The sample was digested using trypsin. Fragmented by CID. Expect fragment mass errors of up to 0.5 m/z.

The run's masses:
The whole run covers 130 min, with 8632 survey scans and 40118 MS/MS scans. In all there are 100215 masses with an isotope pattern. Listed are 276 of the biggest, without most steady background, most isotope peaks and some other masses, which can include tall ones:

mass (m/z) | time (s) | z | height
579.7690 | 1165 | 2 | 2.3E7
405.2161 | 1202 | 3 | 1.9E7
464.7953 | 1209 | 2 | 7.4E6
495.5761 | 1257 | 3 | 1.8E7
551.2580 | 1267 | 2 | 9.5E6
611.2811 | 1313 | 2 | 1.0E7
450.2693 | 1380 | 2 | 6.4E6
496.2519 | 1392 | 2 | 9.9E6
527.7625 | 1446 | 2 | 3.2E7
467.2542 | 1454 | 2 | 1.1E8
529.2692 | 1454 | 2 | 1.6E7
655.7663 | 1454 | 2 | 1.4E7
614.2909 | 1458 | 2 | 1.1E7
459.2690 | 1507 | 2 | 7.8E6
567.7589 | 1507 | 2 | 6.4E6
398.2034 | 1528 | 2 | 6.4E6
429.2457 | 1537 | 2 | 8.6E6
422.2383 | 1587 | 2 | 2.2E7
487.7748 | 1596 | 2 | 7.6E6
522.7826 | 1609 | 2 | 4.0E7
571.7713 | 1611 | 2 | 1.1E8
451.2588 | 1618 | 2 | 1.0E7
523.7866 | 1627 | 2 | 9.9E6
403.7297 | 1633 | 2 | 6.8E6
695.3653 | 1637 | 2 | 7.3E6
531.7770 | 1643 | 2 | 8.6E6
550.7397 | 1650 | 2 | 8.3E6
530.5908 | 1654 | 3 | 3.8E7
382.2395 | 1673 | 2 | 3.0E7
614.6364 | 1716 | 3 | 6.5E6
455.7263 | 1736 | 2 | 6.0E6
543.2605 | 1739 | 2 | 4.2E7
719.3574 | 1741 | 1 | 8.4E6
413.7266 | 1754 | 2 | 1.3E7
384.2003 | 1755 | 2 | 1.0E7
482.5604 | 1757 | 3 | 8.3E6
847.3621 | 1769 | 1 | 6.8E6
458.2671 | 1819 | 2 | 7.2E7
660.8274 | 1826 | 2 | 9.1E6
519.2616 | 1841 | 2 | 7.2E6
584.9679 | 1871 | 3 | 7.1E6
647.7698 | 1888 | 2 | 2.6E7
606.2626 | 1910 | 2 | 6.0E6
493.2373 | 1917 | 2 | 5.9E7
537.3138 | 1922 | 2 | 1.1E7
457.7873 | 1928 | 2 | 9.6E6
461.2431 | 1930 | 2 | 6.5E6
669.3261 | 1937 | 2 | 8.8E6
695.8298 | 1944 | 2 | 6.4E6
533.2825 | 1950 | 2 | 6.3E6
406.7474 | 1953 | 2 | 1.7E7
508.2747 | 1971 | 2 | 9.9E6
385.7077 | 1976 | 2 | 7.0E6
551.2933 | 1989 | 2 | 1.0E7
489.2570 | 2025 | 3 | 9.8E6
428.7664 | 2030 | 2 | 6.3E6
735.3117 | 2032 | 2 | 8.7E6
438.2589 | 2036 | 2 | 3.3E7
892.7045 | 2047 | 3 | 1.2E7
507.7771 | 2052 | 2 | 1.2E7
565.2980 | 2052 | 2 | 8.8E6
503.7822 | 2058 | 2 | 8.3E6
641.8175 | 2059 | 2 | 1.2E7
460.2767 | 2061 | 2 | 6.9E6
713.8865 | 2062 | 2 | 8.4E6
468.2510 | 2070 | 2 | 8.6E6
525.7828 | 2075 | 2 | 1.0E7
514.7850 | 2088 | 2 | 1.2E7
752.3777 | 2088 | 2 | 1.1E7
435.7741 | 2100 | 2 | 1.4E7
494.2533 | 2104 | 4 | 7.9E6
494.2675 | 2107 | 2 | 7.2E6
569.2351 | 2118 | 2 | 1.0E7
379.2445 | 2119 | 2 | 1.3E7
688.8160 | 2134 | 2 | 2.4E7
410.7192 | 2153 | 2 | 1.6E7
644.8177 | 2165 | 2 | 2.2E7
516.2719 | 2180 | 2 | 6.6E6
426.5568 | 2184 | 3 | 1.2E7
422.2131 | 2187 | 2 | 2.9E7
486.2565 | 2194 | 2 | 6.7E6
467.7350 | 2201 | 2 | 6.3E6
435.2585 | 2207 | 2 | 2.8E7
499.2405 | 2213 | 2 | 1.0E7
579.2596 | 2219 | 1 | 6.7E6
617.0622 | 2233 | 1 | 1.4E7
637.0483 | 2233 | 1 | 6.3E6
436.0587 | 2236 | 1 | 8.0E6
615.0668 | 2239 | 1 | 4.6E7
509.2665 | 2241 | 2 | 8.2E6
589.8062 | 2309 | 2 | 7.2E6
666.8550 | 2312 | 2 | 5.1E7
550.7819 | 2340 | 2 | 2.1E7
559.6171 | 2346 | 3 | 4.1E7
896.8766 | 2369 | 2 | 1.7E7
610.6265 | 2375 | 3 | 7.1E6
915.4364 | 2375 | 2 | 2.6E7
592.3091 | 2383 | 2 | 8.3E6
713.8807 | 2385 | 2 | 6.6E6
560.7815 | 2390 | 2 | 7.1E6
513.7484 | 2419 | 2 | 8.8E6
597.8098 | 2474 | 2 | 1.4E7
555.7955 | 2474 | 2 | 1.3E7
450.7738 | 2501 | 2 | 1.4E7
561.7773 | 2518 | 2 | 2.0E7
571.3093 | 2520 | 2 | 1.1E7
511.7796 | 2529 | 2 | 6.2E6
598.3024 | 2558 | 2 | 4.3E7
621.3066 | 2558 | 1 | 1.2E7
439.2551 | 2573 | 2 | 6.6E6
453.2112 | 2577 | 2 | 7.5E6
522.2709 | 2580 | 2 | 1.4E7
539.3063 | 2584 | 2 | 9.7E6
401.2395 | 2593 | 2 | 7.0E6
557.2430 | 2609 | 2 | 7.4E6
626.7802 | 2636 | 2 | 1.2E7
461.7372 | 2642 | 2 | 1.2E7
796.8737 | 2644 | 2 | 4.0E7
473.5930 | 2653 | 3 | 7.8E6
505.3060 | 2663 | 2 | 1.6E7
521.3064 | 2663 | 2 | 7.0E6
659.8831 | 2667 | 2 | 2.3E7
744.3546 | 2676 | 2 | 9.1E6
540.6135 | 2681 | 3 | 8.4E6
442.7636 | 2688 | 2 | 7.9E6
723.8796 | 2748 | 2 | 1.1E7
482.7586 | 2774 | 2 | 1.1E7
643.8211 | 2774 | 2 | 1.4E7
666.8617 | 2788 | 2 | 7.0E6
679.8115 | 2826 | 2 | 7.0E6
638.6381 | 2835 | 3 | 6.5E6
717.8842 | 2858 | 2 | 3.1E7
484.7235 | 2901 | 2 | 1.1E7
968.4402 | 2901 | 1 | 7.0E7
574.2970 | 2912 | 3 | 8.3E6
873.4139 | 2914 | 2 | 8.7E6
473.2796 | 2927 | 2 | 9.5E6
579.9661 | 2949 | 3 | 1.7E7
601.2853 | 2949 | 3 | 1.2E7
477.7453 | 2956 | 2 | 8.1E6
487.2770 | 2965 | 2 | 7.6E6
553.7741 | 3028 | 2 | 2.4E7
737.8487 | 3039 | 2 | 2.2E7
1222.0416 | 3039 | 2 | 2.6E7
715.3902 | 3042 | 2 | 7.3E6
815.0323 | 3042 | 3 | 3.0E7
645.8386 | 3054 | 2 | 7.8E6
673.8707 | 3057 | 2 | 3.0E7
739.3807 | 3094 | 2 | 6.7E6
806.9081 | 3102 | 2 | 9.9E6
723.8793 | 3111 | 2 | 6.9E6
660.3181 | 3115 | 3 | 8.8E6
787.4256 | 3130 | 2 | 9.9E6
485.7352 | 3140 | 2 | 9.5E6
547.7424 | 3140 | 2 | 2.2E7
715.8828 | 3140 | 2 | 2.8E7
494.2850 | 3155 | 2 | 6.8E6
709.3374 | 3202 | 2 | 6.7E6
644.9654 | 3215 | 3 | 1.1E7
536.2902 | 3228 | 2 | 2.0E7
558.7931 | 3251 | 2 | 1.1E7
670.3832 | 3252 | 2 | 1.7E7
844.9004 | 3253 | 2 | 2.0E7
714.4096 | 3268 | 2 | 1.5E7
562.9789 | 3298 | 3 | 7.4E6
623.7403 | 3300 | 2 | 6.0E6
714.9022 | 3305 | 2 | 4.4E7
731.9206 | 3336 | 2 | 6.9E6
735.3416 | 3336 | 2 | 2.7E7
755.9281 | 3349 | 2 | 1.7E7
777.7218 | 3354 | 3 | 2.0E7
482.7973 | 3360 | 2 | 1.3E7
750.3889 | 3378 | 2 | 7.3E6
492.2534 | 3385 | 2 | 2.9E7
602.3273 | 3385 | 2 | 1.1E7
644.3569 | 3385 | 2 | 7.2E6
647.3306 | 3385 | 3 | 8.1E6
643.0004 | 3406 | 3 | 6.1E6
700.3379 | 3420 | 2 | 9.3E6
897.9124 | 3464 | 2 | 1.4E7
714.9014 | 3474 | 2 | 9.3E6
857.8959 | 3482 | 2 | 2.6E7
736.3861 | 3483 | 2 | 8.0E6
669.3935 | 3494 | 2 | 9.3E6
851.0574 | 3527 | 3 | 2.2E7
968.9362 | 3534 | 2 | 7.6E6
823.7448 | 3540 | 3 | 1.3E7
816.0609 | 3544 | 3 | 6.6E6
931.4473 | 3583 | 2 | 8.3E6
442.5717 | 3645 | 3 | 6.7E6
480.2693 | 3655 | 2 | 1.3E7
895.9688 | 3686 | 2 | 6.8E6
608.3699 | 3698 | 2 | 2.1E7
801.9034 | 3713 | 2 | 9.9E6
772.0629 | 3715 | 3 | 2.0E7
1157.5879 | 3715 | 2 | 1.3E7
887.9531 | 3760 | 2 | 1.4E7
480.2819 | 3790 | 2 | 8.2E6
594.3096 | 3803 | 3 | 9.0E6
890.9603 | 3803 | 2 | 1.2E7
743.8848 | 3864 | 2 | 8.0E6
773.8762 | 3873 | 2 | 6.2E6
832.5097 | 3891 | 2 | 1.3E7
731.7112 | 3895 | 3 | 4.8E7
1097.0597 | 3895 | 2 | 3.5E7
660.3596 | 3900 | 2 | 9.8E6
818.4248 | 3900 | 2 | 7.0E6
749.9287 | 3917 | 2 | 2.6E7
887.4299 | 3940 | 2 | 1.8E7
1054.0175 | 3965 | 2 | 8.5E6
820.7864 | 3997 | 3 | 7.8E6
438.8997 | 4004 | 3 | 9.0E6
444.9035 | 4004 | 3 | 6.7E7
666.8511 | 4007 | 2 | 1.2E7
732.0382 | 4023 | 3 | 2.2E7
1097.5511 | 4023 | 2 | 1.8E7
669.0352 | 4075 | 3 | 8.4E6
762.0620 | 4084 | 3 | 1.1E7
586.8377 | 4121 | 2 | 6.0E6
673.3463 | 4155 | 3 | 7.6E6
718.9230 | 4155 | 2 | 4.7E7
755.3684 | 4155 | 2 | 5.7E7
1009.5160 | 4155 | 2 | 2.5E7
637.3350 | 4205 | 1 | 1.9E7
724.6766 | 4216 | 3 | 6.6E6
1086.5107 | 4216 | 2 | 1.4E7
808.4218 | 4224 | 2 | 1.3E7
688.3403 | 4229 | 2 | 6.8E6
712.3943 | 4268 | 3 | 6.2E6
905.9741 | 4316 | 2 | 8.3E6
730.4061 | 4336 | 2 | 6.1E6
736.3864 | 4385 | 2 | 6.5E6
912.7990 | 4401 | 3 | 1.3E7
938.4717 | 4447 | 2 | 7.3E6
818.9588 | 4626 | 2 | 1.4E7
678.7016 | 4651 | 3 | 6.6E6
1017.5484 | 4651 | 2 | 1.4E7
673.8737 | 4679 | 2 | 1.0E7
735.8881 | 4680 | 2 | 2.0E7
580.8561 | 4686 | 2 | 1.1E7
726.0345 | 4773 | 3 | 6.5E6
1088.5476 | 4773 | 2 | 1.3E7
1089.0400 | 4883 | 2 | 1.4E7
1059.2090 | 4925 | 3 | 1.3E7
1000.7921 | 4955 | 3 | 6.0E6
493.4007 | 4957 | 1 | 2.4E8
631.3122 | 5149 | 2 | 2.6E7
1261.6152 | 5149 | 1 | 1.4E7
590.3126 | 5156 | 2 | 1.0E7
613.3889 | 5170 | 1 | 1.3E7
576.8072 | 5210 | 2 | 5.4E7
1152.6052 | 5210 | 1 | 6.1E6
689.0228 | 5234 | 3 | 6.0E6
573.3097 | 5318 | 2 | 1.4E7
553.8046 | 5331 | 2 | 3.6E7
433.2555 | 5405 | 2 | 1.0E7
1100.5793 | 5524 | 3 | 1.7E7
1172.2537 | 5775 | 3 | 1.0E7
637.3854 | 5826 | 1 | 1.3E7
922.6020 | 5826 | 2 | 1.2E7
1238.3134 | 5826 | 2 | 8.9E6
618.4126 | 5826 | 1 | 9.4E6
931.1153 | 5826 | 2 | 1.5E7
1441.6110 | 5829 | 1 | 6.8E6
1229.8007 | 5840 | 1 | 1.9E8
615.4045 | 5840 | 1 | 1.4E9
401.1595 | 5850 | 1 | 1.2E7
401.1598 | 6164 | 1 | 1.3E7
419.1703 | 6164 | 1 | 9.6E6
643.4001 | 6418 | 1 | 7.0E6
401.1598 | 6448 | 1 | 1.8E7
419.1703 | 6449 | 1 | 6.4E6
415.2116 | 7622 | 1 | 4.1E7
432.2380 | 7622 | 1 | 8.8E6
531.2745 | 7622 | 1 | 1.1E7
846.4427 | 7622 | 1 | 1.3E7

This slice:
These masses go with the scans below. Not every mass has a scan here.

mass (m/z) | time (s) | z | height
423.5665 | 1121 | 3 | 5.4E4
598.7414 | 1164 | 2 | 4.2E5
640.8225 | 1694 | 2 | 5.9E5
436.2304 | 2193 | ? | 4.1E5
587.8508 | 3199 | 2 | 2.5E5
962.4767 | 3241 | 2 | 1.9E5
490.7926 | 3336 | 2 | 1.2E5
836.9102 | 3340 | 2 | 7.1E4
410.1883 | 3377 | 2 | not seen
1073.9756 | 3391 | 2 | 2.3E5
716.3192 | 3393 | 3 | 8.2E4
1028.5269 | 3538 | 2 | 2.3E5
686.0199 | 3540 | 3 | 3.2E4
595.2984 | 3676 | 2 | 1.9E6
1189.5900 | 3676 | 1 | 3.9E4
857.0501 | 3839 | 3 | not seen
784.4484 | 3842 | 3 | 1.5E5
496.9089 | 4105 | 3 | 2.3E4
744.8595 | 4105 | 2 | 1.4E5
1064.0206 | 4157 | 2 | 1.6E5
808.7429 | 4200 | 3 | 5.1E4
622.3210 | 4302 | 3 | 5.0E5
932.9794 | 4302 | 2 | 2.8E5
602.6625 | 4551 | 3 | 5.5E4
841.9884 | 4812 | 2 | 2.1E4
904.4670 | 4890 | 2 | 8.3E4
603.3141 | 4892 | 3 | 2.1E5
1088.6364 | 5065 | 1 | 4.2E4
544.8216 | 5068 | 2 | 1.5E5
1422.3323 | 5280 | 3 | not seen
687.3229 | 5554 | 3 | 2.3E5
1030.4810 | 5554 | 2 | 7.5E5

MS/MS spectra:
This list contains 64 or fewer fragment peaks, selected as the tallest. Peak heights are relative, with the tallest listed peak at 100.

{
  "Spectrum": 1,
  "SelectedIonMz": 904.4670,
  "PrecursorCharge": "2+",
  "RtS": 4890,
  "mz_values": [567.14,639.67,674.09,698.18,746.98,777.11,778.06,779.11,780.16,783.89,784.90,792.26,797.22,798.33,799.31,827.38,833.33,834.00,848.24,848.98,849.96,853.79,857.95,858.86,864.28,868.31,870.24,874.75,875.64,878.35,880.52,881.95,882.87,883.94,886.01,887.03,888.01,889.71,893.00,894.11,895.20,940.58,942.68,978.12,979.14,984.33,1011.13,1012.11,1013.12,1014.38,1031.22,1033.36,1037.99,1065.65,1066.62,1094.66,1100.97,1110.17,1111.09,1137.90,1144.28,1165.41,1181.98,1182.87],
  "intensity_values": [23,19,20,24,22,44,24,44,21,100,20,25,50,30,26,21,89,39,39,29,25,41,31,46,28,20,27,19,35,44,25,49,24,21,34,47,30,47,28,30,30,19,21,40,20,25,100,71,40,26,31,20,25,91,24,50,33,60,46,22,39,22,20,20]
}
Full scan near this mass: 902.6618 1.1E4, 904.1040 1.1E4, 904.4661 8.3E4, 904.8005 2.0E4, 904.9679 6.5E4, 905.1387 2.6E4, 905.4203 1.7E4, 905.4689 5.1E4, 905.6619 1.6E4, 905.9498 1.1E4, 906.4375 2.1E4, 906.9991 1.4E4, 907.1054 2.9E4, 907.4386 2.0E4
ID: LTLADALVYACNQGVEK
Estimated probability: 0.60
Other possibilities: none
Interpreted peaks:
y(9) 1011.13
y(9) isotope 1012.11
y(10) 1110.17
b(8) or y(15)++ 797.22
y(10) isotope 1111.09
y(7) 777.11
y(8) 848.24
b(10) 1031.22
parent-H2O++ 895.20
y(7) isotope 778.06
b(7) 698.18
b(6)-H2O 567.14
y(6) 674.09

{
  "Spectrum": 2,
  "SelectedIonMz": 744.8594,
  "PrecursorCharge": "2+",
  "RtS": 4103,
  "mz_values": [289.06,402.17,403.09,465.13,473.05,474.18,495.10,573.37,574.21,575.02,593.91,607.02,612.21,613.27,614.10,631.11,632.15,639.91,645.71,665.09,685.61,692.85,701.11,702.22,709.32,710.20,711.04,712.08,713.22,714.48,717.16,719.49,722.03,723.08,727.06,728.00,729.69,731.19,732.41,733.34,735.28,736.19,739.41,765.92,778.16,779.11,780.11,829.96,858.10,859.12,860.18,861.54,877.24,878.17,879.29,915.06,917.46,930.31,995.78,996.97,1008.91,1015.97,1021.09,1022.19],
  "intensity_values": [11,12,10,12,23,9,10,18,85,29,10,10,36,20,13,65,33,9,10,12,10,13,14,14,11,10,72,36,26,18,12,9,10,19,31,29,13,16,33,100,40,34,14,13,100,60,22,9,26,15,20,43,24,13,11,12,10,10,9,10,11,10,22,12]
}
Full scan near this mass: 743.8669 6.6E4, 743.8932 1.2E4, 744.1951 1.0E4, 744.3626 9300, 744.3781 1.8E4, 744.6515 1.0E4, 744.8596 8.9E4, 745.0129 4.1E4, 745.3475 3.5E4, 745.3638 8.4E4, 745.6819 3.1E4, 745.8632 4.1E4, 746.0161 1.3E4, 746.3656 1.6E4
ID: FDYDAVFGTALNR
Estimated probability: 0.99
Other possibilities: none
Interpreted peaks:
y(7) 778.16
y(5) 574.21
b(6) 711.04
y(6) 631.11
y(7) isotope 779.11
b(5) 612.21
b(6) isotope 712.08
y(6) isotope 632.15
y(5) isotope 575.02
b(7) 858.10
y(8) 877.24
y(4) 473.05
b(7) isotope 859.12
y(8) isotope 878.17
y(3) 402.17
y(2) 289.06
b(5)-H2O 593.91
y(9)-H2O 930.31
y(4) isotope 474.18

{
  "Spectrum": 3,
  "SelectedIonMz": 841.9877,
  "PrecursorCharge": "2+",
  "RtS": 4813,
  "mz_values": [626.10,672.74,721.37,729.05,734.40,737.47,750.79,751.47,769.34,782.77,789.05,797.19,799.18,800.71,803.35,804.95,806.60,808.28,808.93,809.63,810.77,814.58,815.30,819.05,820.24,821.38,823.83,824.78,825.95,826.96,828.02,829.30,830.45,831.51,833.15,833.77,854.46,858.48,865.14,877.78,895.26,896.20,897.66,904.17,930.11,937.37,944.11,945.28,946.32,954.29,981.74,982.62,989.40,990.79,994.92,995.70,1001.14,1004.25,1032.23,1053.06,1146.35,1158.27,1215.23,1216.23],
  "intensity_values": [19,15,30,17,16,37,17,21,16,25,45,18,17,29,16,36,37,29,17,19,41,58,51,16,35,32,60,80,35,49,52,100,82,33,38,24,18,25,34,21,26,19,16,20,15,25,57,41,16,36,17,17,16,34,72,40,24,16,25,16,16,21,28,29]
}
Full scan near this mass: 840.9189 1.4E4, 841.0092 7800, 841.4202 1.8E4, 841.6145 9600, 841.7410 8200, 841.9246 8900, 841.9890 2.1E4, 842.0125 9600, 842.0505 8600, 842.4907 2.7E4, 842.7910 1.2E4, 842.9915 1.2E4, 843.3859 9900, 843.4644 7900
ID: QLLIGTIGDQVLGLDK
Estimated probability: 0.60
Other possibilities: none
Interpreted peaks:
parent-H2O++ 833.15
y(14)++ or b(7)-H2O 721.37

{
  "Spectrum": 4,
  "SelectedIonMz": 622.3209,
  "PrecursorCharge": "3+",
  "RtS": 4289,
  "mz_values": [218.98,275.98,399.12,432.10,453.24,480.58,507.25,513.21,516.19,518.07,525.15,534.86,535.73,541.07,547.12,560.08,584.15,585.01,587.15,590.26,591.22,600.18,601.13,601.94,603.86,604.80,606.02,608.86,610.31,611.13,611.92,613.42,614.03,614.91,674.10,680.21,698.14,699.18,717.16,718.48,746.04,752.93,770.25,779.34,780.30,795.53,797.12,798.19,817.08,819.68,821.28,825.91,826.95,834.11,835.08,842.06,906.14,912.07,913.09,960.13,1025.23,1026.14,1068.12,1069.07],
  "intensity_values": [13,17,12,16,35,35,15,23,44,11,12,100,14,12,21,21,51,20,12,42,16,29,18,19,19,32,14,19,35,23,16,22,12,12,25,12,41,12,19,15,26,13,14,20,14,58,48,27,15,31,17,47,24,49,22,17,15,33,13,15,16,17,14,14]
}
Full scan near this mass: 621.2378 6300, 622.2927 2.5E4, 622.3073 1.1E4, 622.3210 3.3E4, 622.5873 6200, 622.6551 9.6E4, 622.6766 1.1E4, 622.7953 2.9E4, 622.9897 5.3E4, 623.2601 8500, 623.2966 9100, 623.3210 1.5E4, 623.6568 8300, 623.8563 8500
ID: LTLADALVYAC(+57.02)NQGVEK
Estimated probability: 0.99
Other possibilities: none
Interpreted peaks:
y(9)++ 534.86
b(15)++ 795.53
y(10)++ 584.15
y(7) 834.11
b(8) 797.12
y(15)++ 825.91
b(10)++ 516.19
b(7) 698.14
y(8)++ 453.24
b(9)++ 480.58
b(8) isotope 798.19
y(6) 674.10
y(7) isotope 835.08
y(5) 560.08
b(13)++ 717.16
y(2) 275.98
y(4) 432.10
b(10)-H2O++ 507.25
b(7) isotope 699.18
b(7)-H2O 680.21
b(11)-H2O++ 587.15
b(4) or b(8)++ 399.12

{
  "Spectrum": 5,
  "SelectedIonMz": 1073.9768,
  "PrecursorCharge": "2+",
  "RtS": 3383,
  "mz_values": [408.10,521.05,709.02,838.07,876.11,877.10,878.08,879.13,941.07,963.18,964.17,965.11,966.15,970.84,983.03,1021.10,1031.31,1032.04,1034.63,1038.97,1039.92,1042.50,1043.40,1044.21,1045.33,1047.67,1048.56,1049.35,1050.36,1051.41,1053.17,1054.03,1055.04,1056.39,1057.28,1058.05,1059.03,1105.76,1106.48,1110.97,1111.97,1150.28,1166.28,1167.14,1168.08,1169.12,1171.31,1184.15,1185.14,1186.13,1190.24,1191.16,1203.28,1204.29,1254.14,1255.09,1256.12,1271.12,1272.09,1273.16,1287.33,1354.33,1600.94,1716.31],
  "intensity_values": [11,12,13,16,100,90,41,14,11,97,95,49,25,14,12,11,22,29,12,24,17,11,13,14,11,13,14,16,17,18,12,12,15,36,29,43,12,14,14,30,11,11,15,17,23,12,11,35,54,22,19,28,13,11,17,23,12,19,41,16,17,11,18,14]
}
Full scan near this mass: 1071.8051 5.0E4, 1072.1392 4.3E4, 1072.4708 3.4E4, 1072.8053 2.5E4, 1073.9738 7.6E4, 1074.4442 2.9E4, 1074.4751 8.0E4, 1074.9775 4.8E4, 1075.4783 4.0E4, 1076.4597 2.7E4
ID: FANVDC(+57.02)SYNLSPEELC(+57.02)TK
Estimated probability: 0.90
Other possibilities: none
Interpreted peaks:
y(7) 876.11
y(8) 963.18
b(10) 1184.15
y(10) 1190.24
b(11) 1271.12
b(11)-NH3 1254.14
b(10)-NH3 1167.14
b(10)-H2O 1166.28
y(4) 521.05
b(9)-NH3 1054.03
b(9)-H2O 1053.17
y(3) 408.10

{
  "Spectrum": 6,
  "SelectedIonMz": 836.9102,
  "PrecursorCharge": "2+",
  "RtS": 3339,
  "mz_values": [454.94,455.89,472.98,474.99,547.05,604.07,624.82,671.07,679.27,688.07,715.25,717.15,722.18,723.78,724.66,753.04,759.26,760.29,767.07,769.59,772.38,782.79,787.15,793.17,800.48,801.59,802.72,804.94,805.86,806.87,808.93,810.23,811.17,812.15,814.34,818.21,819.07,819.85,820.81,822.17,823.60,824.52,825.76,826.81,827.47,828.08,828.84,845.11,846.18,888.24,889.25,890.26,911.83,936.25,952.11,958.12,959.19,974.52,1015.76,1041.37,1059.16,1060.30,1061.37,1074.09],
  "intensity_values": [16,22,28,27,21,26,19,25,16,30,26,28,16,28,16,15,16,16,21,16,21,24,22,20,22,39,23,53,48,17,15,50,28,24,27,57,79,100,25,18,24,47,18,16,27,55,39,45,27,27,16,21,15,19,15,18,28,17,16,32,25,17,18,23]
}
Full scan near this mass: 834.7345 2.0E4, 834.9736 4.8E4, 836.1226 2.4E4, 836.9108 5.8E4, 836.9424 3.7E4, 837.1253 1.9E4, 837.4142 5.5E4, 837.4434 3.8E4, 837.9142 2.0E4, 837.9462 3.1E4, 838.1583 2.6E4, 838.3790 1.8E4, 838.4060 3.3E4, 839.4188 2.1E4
ID: DQAADLTIQLENADR
Estimated probability: 0.90
Other possibilities: none
Interpreted peaks:
b(8)-H2O 810.23
y(7) 845.11
a(5) 472.98
y(6) 717.15
y(4) 474.99
y(7) isotope 846.18
y(5) 604.07
b(7) or y(13)++ 715.25

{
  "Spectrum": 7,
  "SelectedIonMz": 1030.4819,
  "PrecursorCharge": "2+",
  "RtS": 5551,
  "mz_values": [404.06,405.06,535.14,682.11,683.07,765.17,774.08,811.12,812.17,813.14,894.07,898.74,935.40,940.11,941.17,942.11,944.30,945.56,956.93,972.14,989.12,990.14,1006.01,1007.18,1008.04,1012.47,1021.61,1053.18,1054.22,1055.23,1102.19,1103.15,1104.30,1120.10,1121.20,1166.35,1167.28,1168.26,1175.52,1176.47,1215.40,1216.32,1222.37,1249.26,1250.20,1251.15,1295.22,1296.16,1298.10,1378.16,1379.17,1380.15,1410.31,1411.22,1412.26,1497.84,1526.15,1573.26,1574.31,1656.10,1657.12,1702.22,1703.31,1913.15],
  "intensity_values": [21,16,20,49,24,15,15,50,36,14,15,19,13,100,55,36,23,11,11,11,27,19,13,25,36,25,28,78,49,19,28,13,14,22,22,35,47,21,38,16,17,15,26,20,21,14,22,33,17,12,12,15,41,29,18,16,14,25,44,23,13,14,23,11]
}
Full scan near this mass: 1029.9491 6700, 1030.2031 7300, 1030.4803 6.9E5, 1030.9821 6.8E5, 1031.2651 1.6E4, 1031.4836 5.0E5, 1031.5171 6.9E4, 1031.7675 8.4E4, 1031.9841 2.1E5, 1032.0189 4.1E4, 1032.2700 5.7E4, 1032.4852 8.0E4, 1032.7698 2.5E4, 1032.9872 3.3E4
ID: ATGQEYDELLEEFMSAVK
Estimated probability: 0.99
Other possibilities: none
Interpreted peaks:
y(8) 940.11
y(9) 1053.18
y(8) isotope 941.17
y(7) 811.12
y(9) isotope 1054.22
y(6) 682.11
y(12) 1410.31
y(10) 1166.35
y(12) isotope 1411.22
b(10)-H2O 1102.19
b(9)-H2O 989.12
b(9) 1007.18
y(6) isotope 683.07
y(16)++ 944.30
b(10) 1120.10
y(4) 404.06
y(5) 535.14
b(11) 1249.26
b(8) 894.07
b(7) 765.17
b(10)-H2O isotope 1103.15

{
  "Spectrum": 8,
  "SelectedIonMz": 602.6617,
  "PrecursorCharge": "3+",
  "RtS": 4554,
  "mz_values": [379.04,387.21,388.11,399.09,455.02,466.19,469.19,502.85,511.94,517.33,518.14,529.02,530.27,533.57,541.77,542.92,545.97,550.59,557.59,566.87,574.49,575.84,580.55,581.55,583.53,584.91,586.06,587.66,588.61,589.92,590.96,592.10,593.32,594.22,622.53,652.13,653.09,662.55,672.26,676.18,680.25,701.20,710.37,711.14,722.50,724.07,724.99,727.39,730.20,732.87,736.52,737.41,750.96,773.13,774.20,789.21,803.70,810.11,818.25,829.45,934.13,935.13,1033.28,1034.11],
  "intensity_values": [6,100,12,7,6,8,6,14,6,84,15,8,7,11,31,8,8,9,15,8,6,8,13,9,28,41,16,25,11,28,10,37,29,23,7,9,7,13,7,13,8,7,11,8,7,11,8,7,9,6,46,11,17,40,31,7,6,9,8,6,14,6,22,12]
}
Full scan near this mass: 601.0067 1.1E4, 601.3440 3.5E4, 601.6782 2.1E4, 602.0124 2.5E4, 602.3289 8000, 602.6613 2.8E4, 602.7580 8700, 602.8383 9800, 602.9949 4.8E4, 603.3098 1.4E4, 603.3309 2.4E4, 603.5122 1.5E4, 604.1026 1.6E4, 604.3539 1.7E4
ID: SLFNYVPLVPSEEIAK
Estimated probability: 0.45
Other possibilities: none
Interpreted peaks:
y(7)++ 387.21
b(9)++ 517.33
y(7) 773.13
y(10)++ 541.77
b(9) 1033.28
b(8) 934.13
y(6) 676.18
b(9) isotope 1034.11
b(6) 724.07
b(8) isotope 935.13

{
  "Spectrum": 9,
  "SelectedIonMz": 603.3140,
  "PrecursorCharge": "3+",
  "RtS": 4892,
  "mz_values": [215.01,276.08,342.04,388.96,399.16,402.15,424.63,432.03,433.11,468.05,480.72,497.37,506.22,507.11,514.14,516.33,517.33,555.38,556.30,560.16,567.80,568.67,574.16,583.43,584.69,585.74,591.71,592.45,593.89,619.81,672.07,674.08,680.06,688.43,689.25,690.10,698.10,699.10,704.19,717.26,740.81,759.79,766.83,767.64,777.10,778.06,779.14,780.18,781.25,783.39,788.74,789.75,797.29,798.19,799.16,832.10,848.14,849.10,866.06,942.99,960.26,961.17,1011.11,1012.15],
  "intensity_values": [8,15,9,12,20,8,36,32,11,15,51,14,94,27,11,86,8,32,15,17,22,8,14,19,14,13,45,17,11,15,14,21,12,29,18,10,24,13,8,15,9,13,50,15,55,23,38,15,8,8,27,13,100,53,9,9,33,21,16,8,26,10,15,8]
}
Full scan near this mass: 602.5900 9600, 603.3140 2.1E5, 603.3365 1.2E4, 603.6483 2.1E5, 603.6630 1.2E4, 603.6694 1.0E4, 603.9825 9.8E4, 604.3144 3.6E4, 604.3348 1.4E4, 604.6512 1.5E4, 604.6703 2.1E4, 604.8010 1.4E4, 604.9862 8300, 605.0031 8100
Against scan 4, the neutral mass is about 57.02 Da lighter. Shared peaks include scan 4's b(7), b(9)++, b(10)++, y(2), y(4), y(5) and y(6). Shifted by that mass, divided by the ion's charge: scan 4's b(15)++ to 766.83, y(7) to 777.10, y(8)++ to 424.63, y(9)++ to 506.22, y(10)++ to 555.38.
ID: LTLADALVYACNQGVEK
Estimated probability: 0.99
Other possibilities: none
Interpreted peaks:
b(8) or y(15)++ 797.29
y(9)++ 506.22
b(10)++ 516.33
y(7) 777.10
b(9)++ 480.72
b(15)++ 766.83
y(8)++ 424.63
y(8) 848.14
y(4) 432.03
y(10)++ 555.38
b(9) 960.26
b(7) 698.10
y(7) isotope 778.06
b(11)++ 567.80
y(8) isotope 849.10
y(6) 674.08
b(8)++ or b(4) 399.16
y(5) 560.16
y(2) 276.08
b(14)++ 717.26
b(7) isotope 699.10
y(7)++ 388.96
y(4) isotope 433.11
b(5) 514.14
b(9) isotope 961.17
y(14)++ 740.81
b(2) 215.01

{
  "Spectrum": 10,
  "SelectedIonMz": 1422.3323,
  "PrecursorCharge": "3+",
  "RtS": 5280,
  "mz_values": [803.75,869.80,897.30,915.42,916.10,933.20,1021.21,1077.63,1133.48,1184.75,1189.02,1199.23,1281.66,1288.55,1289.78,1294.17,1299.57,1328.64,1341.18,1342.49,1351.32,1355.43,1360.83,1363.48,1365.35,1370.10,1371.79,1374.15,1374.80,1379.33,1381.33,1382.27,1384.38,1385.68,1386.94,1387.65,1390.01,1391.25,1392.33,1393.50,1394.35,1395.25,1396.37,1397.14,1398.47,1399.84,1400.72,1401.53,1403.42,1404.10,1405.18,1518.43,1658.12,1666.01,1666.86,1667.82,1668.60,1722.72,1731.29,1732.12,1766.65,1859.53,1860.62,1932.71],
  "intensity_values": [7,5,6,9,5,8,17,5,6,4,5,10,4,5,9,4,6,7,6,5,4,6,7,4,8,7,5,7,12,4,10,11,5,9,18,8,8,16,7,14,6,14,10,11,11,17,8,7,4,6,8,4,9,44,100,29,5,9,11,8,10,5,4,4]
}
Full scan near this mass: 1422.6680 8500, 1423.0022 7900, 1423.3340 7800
ID: LTSVFGGAAEPPQGGN(+0.98)PDSNTLISDMTTVIC(+57.02)LDDYHSLDR
Estimated probability: 0.45
Other possibilities: LTSVFGGAAEPPQGGNPDSN(+0.98)TLISDMTTVIC(+57.02)LDDYHSLDR (prob. 0.15); LTSVFGGAAEPPQ(+0.98)GGNPDSNTLISDMTTVIC(+57.02)LDDYHSLDR (prob. 0.10); LTSVFGGAAEPPQGGNPDSNTLISDMTTVIC(+57.02)LDDYHSLDR picked at isotope +1 (prob. 0.10)
Interpreted peaks (top candidate):
y(30)++ 1666.86
y(17)++ 1021.21
y(24)++ 1391.25
y(24)-H2O++ 1382.27
y(31)++ 1731.29
y(32)++ or b(19)-NH3 1766.65
b(10)-H2O 915.42
y(31)-NH3++ or y(31)-H2O++ 1722.72
y(9) 1133.48
b(28)-H2O++ 1371.79
y(35)++ 1859.53
y(18)++ 1077.63
y(20)++ 1184.75

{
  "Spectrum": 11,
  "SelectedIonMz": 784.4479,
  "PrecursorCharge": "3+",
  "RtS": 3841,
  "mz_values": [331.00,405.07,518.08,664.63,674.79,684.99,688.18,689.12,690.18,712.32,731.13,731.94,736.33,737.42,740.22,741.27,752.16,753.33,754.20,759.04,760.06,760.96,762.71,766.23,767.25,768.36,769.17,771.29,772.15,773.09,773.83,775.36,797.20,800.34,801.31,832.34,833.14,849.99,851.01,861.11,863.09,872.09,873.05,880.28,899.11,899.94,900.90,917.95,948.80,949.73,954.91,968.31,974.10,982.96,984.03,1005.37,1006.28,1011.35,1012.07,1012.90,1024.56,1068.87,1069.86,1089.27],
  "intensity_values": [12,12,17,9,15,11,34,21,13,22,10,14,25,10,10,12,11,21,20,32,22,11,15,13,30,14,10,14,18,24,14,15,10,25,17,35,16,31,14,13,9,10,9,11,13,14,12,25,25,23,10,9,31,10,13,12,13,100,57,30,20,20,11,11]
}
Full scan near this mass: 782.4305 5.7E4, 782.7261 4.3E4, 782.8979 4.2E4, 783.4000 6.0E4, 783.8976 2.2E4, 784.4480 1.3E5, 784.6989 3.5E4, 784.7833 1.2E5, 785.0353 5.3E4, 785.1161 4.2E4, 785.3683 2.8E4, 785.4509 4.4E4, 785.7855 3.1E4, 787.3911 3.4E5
ID: NVGALVVVKPGEQTSIAGIITER
Estimated probability: 0.99
Other possibilities: none
Interpreted peaks:
b(17)++ 832.34
y(6) 688.18
y(7) 759.04
y(16)++ 849.99
b(20)++ 974.10
y(14)++ 736.33
y(18)++ 948.80
y(15)++ 800.34
b(21)++ 1024.56
y(4) 518.08
b(18)++ 861.11
y(7)-H2O 741.27
y(3) 405.07
y(19)++ 1005.37
b(9) 880.28
b(8) 752.16
b(22)++ 1089.27
b(15)++ 740.22

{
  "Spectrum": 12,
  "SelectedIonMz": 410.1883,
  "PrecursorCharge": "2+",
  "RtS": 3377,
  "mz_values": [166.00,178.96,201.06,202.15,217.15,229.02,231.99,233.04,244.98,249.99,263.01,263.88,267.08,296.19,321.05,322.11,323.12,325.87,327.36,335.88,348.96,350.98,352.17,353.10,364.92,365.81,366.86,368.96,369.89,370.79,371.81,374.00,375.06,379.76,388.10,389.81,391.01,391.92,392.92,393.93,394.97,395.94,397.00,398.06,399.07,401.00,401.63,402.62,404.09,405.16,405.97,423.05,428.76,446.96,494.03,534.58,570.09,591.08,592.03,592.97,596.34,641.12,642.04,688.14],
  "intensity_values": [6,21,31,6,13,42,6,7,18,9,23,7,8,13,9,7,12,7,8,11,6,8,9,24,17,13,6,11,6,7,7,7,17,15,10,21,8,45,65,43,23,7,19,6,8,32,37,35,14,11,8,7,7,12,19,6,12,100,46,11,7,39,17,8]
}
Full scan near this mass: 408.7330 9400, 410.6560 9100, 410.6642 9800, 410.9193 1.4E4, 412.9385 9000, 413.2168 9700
ID: DLPPFAC(+57.02)
Estimated probability: 0.95
Other possibilities: none
Interpreted peaks:
y(5) 591.08
y(5) isotope 592.03
b(2) 229.02
b(6) 641.12
parent-H2O++ 401.00
a(2) 201.06
y(1) 178.96
y(3) 397.00
y(4) 494.03
b(6) isotope 642.04
b(5) 570.09
y(2) 249.99
b(4) 423.05
y(2)-H2O 231.99
y(3) isotope 398.06

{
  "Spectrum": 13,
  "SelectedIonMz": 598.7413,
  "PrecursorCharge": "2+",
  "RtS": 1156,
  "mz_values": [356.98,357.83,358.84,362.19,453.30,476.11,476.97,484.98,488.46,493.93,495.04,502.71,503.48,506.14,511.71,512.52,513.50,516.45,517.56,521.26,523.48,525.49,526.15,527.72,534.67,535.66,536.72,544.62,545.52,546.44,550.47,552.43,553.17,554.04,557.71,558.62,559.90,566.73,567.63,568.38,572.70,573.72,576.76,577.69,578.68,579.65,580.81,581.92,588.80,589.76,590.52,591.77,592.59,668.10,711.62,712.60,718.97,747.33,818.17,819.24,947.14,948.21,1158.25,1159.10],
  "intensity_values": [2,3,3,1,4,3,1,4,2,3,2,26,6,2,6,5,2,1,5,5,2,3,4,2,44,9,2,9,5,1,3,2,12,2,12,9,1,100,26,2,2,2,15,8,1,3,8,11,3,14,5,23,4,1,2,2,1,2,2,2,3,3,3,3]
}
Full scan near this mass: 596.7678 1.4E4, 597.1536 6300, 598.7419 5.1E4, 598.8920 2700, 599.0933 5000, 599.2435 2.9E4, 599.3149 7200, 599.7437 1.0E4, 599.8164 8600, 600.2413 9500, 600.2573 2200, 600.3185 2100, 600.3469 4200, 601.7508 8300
ID: unknown

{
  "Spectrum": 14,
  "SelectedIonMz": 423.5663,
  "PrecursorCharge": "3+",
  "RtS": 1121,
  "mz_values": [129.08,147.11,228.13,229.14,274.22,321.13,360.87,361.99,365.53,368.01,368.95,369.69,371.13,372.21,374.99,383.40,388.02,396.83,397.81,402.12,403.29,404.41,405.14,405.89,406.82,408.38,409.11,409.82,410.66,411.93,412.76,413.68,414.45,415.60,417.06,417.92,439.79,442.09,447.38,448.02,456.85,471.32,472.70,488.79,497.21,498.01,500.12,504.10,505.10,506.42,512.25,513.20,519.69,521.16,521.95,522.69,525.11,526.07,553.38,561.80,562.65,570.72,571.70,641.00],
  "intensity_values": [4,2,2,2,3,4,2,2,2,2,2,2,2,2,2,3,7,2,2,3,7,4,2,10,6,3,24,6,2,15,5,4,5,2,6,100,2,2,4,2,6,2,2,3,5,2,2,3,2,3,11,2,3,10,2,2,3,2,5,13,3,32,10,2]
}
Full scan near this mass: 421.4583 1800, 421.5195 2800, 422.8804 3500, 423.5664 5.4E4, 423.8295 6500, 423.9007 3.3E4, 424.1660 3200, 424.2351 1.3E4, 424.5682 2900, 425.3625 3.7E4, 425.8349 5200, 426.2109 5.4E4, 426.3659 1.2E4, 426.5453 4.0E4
ID: KVEGLTHEVEK
Estimated probability: 0.99
Other possibilities: none
Interpreted peaks:
parent-H2O+++ 417.92
y(10)++ 570.72
b(10)++ or y(10)-H2O++ 561.80
y(9)-H2O++ 512.25
y(9)++ 521.16
y(1) 147.11

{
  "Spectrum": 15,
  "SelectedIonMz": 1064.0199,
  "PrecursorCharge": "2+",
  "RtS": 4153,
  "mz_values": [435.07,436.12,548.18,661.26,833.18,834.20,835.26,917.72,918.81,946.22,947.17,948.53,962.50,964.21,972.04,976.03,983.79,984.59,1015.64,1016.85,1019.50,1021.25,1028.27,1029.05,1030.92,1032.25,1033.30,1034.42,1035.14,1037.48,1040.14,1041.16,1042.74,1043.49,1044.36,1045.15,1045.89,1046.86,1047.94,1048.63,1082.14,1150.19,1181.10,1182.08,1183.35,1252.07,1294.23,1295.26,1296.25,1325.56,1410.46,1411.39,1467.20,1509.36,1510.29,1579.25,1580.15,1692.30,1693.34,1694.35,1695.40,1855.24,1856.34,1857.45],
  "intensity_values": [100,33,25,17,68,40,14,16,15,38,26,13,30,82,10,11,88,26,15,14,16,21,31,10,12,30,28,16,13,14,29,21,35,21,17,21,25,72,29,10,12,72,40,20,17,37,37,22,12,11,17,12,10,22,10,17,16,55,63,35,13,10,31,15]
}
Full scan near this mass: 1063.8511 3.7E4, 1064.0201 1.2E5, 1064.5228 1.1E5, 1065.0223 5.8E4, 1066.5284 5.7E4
ID: LAEYMTDEEVLN(+0.98)GIIYPR
Estimated probability: 0.55
Other possibilities: none
Interpreted peaks:
y(3) 435.07
y(7) 833.18
y(7) isotope 834.20
b(10) 1181.10
y(8) 946.22
b(11) 1294.23
y(3) isotope 436.12
y(8) isotope 947.17
y(4) 548.18
b(11) isotope 1295.26
y(9) 1045.15
b(10) isotope 1182.08
b(14) 1579.25
y(5) 661.26
b(14) isotope 1580.15
b(9) 1082.14
y(16)++ 972.04

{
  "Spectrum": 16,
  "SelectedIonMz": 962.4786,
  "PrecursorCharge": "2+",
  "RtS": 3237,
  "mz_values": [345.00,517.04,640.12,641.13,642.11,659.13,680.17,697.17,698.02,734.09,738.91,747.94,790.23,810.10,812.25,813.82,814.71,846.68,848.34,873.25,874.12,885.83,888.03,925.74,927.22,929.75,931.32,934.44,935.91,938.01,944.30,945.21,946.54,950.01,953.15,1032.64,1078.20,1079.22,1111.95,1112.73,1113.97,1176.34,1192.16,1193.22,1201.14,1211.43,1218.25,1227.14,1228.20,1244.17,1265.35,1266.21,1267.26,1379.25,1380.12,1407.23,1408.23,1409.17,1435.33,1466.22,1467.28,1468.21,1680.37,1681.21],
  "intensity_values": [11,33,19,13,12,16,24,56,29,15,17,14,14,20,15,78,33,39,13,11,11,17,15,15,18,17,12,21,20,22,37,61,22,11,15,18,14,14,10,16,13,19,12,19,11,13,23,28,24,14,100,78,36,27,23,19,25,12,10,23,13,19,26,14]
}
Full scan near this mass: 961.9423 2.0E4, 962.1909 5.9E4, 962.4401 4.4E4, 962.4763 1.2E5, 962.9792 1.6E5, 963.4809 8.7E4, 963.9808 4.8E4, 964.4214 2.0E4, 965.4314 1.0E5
ID: AC(+57.02)IISNPDQDIGPEGLPK
Estimated probability: 0.99
Other possibilities: none
Interpreted peaks:
y(12) 1265.35
y(12) isotope 1266.21
y(7) 697.17
y(16)++ 846.68
a(5) 517.04
y(7) isotope 698.02
b(11) 1227.14
y(13) 1379.25
b(16) 1680.37
b(11) isotope 1228.20
y(13) isotope 1380.12
y(14) 1466.22
y(8) 810.10
y(6) 640.12
b(7)-NH3 738.91
b(6) 659.13
parent-H2O++ 953.15
y(15)++ 790.23
b(16) isotope 1681.21
y(14) isotope 1467.28
b(3) 345.00

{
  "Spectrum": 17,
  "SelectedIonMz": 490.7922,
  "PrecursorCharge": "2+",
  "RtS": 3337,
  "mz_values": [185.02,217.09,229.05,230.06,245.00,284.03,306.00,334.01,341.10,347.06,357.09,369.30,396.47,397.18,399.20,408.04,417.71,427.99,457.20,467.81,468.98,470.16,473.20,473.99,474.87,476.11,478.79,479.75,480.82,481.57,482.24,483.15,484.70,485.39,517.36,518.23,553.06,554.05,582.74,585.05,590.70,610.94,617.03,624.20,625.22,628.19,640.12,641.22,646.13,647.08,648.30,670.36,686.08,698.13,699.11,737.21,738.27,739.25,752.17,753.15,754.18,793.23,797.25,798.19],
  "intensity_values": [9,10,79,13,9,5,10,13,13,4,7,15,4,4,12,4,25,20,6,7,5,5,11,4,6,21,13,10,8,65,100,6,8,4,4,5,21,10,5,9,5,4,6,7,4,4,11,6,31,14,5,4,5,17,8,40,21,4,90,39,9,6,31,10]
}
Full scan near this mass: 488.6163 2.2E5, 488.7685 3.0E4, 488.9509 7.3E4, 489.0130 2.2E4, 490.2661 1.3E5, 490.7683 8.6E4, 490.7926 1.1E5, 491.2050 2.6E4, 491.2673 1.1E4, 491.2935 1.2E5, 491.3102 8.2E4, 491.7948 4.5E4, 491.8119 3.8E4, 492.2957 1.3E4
ID: IQVSPVQPL
Estimated probability: 0.85
Other possibilities: none
Interpreted peaks:
b(7) 752.17
y(2) 229.05
parent-H2O++ 481.57
b(7) isotope 753.15
y(5) 553.06
b(4) 427.99
b(3) 341.10
y(6) 640.12
y(5) isotope 554.05
y(3) 357.09
b(6) 624.20
y(6) isotope 641.22

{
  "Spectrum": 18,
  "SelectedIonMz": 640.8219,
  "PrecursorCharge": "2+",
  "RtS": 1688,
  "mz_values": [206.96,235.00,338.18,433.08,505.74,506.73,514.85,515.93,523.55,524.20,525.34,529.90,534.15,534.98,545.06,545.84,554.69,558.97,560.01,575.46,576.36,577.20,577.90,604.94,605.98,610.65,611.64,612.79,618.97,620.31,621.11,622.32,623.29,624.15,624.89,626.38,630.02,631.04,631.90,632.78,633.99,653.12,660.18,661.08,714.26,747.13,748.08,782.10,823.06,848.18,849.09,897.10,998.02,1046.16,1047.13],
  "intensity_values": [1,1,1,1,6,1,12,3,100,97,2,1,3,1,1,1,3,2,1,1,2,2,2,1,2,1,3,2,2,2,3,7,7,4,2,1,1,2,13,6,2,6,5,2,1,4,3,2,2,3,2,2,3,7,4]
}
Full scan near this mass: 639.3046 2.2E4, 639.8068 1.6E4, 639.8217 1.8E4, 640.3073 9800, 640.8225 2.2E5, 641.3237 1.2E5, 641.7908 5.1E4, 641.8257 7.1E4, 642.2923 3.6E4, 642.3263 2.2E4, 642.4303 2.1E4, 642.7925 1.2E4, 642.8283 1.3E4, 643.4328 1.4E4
ID: YAPTTSPSSIEK
Estimated probability: 0.40
Other possibilities: none
Interpreted peaks:
y(10)++ 523.55
parent-H2O++ 631.90
y(10)-H2O++ 514.85
y(10) 1046.16
y(6) 660.18
y(10) isotope 1047.13
y(7) 747.13
b(6) 621.11
b(5) 534.15
y(8) 848.18
y(6) isotope 661.08
y(8) isotope 849.09
b(5) isotope 534.98

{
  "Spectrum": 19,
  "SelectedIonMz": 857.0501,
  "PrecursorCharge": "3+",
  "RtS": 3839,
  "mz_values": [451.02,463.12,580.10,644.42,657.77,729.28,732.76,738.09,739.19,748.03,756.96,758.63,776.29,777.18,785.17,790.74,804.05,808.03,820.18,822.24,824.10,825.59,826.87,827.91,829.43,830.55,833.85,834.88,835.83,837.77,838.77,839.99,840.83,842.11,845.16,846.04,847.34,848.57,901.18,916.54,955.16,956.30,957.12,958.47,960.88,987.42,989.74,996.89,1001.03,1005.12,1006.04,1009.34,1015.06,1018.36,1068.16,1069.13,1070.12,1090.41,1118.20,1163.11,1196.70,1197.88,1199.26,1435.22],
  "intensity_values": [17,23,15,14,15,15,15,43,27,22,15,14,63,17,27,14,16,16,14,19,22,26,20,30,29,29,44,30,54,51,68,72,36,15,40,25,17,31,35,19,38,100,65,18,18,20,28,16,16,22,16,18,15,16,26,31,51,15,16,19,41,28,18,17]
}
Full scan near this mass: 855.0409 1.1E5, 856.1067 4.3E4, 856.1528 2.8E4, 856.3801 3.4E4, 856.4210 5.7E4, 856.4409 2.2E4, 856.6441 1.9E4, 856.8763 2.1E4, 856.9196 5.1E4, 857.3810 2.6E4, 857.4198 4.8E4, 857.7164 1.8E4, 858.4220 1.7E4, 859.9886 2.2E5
ID: no peptide assigned

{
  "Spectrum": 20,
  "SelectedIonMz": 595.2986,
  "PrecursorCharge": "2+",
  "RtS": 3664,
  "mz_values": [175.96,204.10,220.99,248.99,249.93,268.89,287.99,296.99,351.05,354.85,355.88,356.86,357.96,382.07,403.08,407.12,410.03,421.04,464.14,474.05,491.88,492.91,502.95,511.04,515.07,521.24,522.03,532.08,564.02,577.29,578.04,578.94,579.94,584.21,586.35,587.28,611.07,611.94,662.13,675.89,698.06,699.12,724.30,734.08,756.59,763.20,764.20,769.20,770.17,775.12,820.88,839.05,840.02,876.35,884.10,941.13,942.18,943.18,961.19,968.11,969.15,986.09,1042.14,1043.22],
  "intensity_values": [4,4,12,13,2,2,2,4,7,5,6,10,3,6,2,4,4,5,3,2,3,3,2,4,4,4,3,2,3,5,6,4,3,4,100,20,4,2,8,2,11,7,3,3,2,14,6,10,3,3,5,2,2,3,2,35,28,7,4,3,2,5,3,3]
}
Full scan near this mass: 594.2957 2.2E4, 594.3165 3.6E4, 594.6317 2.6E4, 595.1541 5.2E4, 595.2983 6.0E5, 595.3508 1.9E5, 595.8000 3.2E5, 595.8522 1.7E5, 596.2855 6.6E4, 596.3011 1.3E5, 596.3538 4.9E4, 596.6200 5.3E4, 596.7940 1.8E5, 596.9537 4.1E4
ID: FTGDASFLFGK
Estimated probability: 0.99
Other possibilities: none
Interpreted peaks:
parent-H2O++ 586.35
y(9) 941.13
b(2) 248.99
a(2) 220.99
y(6) 698.06
y(7) 769.20
y(3) 351.05
b(9) 986.09
b(4) 421.04
y(5) 611.07
y(10) 1042.14
y(7) isotope 770.17
b(9)-H2O 968.11
y(4) 464.14
b(5) 491.88
y(8) 884.10
b(5)-H2O 474.05
b(3)-H2O 287.99
b(9)-H2O isotope 969.15
y(5) isotope 611.94
b(8) 839.05
b(4)-H2O 403.08

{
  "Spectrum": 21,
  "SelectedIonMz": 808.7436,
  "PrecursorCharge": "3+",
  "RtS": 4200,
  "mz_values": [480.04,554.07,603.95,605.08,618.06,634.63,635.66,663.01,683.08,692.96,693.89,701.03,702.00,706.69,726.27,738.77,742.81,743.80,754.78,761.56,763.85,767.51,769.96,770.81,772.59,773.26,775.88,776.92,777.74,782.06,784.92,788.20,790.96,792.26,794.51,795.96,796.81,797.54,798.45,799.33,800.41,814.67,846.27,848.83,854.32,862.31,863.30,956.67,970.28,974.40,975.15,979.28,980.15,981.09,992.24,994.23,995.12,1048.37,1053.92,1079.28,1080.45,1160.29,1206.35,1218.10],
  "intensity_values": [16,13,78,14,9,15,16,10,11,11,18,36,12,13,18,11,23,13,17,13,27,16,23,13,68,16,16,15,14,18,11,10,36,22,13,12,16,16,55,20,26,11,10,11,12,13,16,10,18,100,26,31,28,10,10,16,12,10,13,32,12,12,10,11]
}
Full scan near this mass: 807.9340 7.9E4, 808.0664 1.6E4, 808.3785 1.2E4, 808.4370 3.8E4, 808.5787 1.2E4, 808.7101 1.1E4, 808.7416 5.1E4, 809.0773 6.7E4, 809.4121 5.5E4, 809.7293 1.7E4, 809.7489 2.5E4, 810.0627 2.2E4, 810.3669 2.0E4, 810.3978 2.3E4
ID: GYM(+15.99)VSFGQSSGTPDPVPLSAIAVK
Estimated probability: 0.90
Other possibilities: none
Interpreted peaks:
y(12)++ 603.95
y(8) 798.45
b(6) or y(7) 701.03
y(20)++ 979.28
y(16)++ 769.96
y(8) isotope 799.33
y(15)++ 726.27
b(5) 554.07
y(18)++ or b(17)++ 862.31

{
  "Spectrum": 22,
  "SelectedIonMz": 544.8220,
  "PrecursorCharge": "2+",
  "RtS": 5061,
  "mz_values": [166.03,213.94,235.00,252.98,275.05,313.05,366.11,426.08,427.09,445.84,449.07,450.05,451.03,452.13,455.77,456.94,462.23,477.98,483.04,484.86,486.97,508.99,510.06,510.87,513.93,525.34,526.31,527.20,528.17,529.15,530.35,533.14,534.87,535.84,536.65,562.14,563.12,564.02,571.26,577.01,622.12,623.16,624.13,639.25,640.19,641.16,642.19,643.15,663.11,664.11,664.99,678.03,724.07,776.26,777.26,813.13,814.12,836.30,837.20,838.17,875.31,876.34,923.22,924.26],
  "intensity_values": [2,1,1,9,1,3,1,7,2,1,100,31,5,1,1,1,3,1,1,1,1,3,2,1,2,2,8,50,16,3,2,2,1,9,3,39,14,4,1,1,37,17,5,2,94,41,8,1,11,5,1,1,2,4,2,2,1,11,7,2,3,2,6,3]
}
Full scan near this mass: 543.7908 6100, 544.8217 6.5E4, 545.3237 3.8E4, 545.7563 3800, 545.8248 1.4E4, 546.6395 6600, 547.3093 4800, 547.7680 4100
ID: NVVLTIPVSF
Estimated probability: 0.99
Other possibilities: none
Interpreted peaks:
y(4) 449.07
b(6) 640.19
b(5) 527.20
b(6) isotope 641.16
y(5) 562.14
b(6)-H2O 622.12
y(4) isotope 450.05
b(5) isotope 528.17
y(5) isotope 563.12
b(8) 836.30
y(6) 663.11
parent-H2O++ 535.84
y(2) 252.98
b(8) isotope 837.20
b(4) 426.08
y(6) isotope 664.11
y(7) 776.26
b(3) 313.05
y(8) 875.31
y(7) isotope 777.26
b(4) isotope 427.09
y(8) isotope 876.34

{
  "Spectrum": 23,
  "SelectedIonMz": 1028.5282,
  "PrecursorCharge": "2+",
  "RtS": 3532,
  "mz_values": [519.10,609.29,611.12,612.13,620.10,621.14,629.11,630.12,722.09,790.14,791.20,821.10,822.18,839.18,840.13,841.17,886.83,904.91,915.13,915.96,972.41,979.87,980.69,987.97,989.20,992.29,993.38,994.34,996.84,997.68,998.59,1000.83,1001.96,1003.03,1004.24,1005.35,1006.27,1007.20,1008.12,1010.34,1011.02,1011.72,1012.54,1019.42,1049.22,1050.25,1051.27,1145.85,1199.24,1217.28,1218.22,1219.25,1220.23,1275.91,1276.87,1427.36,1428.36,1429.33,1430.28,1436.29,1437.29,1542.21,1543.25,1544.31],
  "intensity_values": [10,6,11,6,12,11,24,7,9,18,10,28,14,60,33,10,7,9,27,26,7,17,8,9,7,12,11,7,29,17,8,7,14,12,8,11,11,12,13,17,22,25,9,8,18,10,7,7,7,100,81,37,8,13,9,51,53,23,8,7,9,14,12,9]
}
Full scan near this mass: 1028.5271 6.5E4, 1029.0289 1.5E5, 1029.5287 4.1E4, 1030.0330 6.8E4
ID: LLGTEDPLPAGSDGLTGVESK
Estimated probability: 0.99
Other possibilities: none
Interpreted peaks:
y(13) 1217.28
y(13) isotope 1218.22
b(8) 839.18
y(15) isotope 1428.36
y(15) 1427.36
b(8) isotope 840.13
b(8)-H2O 821.10
y(19)++ 915.13
b(6) 629.11
y(8) 790.14
y(11) 1049.22
b(8)-H2O isotope 822.18
y(10) 992.29
b(10) 1007.20
y(6) 620.10
b(6)-H2O 611.12
y(8) isotope 791.20
y(11) isotope 1050.25
y(5) 519.10
parent-H2O++ 1019.42
y(13)-H2O 1199.24
y(18)++ 886.83
b(6) isotope 630.12
y(13)++ 609.29

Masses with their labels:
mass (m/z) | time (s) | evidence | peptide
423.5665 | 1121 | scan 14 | KVEGLTHEVEK
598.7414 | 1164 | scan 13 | no label
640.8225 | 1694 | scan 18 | YAPTTSPSSIEK (only a guess)
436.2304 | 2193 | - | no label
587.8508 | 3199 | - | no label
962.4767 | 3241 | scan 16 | AC(+57.02)IISNPDQDIGPEGLPK
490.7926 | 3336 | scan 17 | IQVSPVQPL
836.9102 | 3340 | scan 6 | DQAADLTIQLENADR
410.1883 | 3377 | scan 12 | DLPPFAC(+57.02)
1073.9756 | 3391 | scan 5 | FANVDC(+57.02)SYNLSPEELC(+57.02)TK
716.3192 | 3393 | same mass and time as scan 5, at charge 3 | FANVDC(+57.02)SYNLSPEELC(+57.02)TK
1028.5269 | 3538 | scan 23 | LLGTEDPLPAGSDGLTGVESK
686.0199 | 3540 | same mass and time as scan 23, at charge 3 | LLGTEDPLPAGSDGLTGVESK
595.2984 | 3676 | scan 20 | FTGDASFLFGK
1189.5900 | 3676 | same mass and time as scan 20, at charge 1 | FTGDASFLFGK
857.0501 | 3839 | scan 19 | no label
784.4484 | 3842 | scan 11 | NVGALVVVKPGEQTSIAGIITER
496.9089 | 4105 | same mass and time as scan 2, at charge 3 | FDYDAVFGTALNR
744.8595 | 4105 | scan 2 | FDYDAVFGTALNR
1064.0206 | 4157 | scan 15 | LAEYMTDEEVLN(+0.98)GIIYPR (uncertain)
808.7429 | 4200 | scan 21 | GYM(+15.99)VSFGQSSGTPDPVPLSAIAVK
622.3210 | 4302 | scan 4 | LTLADALVYAC(+57.02)NQGVEK
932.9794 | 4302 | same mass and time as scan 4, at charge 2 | LTLADALVYAC(+57.02)NQGVEK
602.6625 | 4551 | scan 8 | SLFNYVPLVPSEEIAK (only a guess)
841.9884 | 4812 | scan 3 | QLLIGTIGDQVLGLDK (uncertain)
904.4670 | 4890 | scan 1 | LTLADALVYACNQGVEK (uncertain)
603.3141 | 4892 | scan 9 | LTLADALVYACNQGVEK
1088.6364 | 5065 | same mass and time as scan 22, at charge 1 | NVVLTIPVSF
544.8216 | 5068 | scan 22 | NVVLTIPVSF
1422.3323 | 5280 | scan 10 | LTSVFGGAAEPPQGGN(+0.98)PDSNTLISDMTTVIC(+57.02)LDDYHSLDR (modification uncertain)
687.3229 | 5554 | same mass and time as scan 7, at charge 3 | ATGQEYDELLEEFMSAVK
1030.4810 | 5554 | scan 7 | ATGQEYDELLEEFMSAVK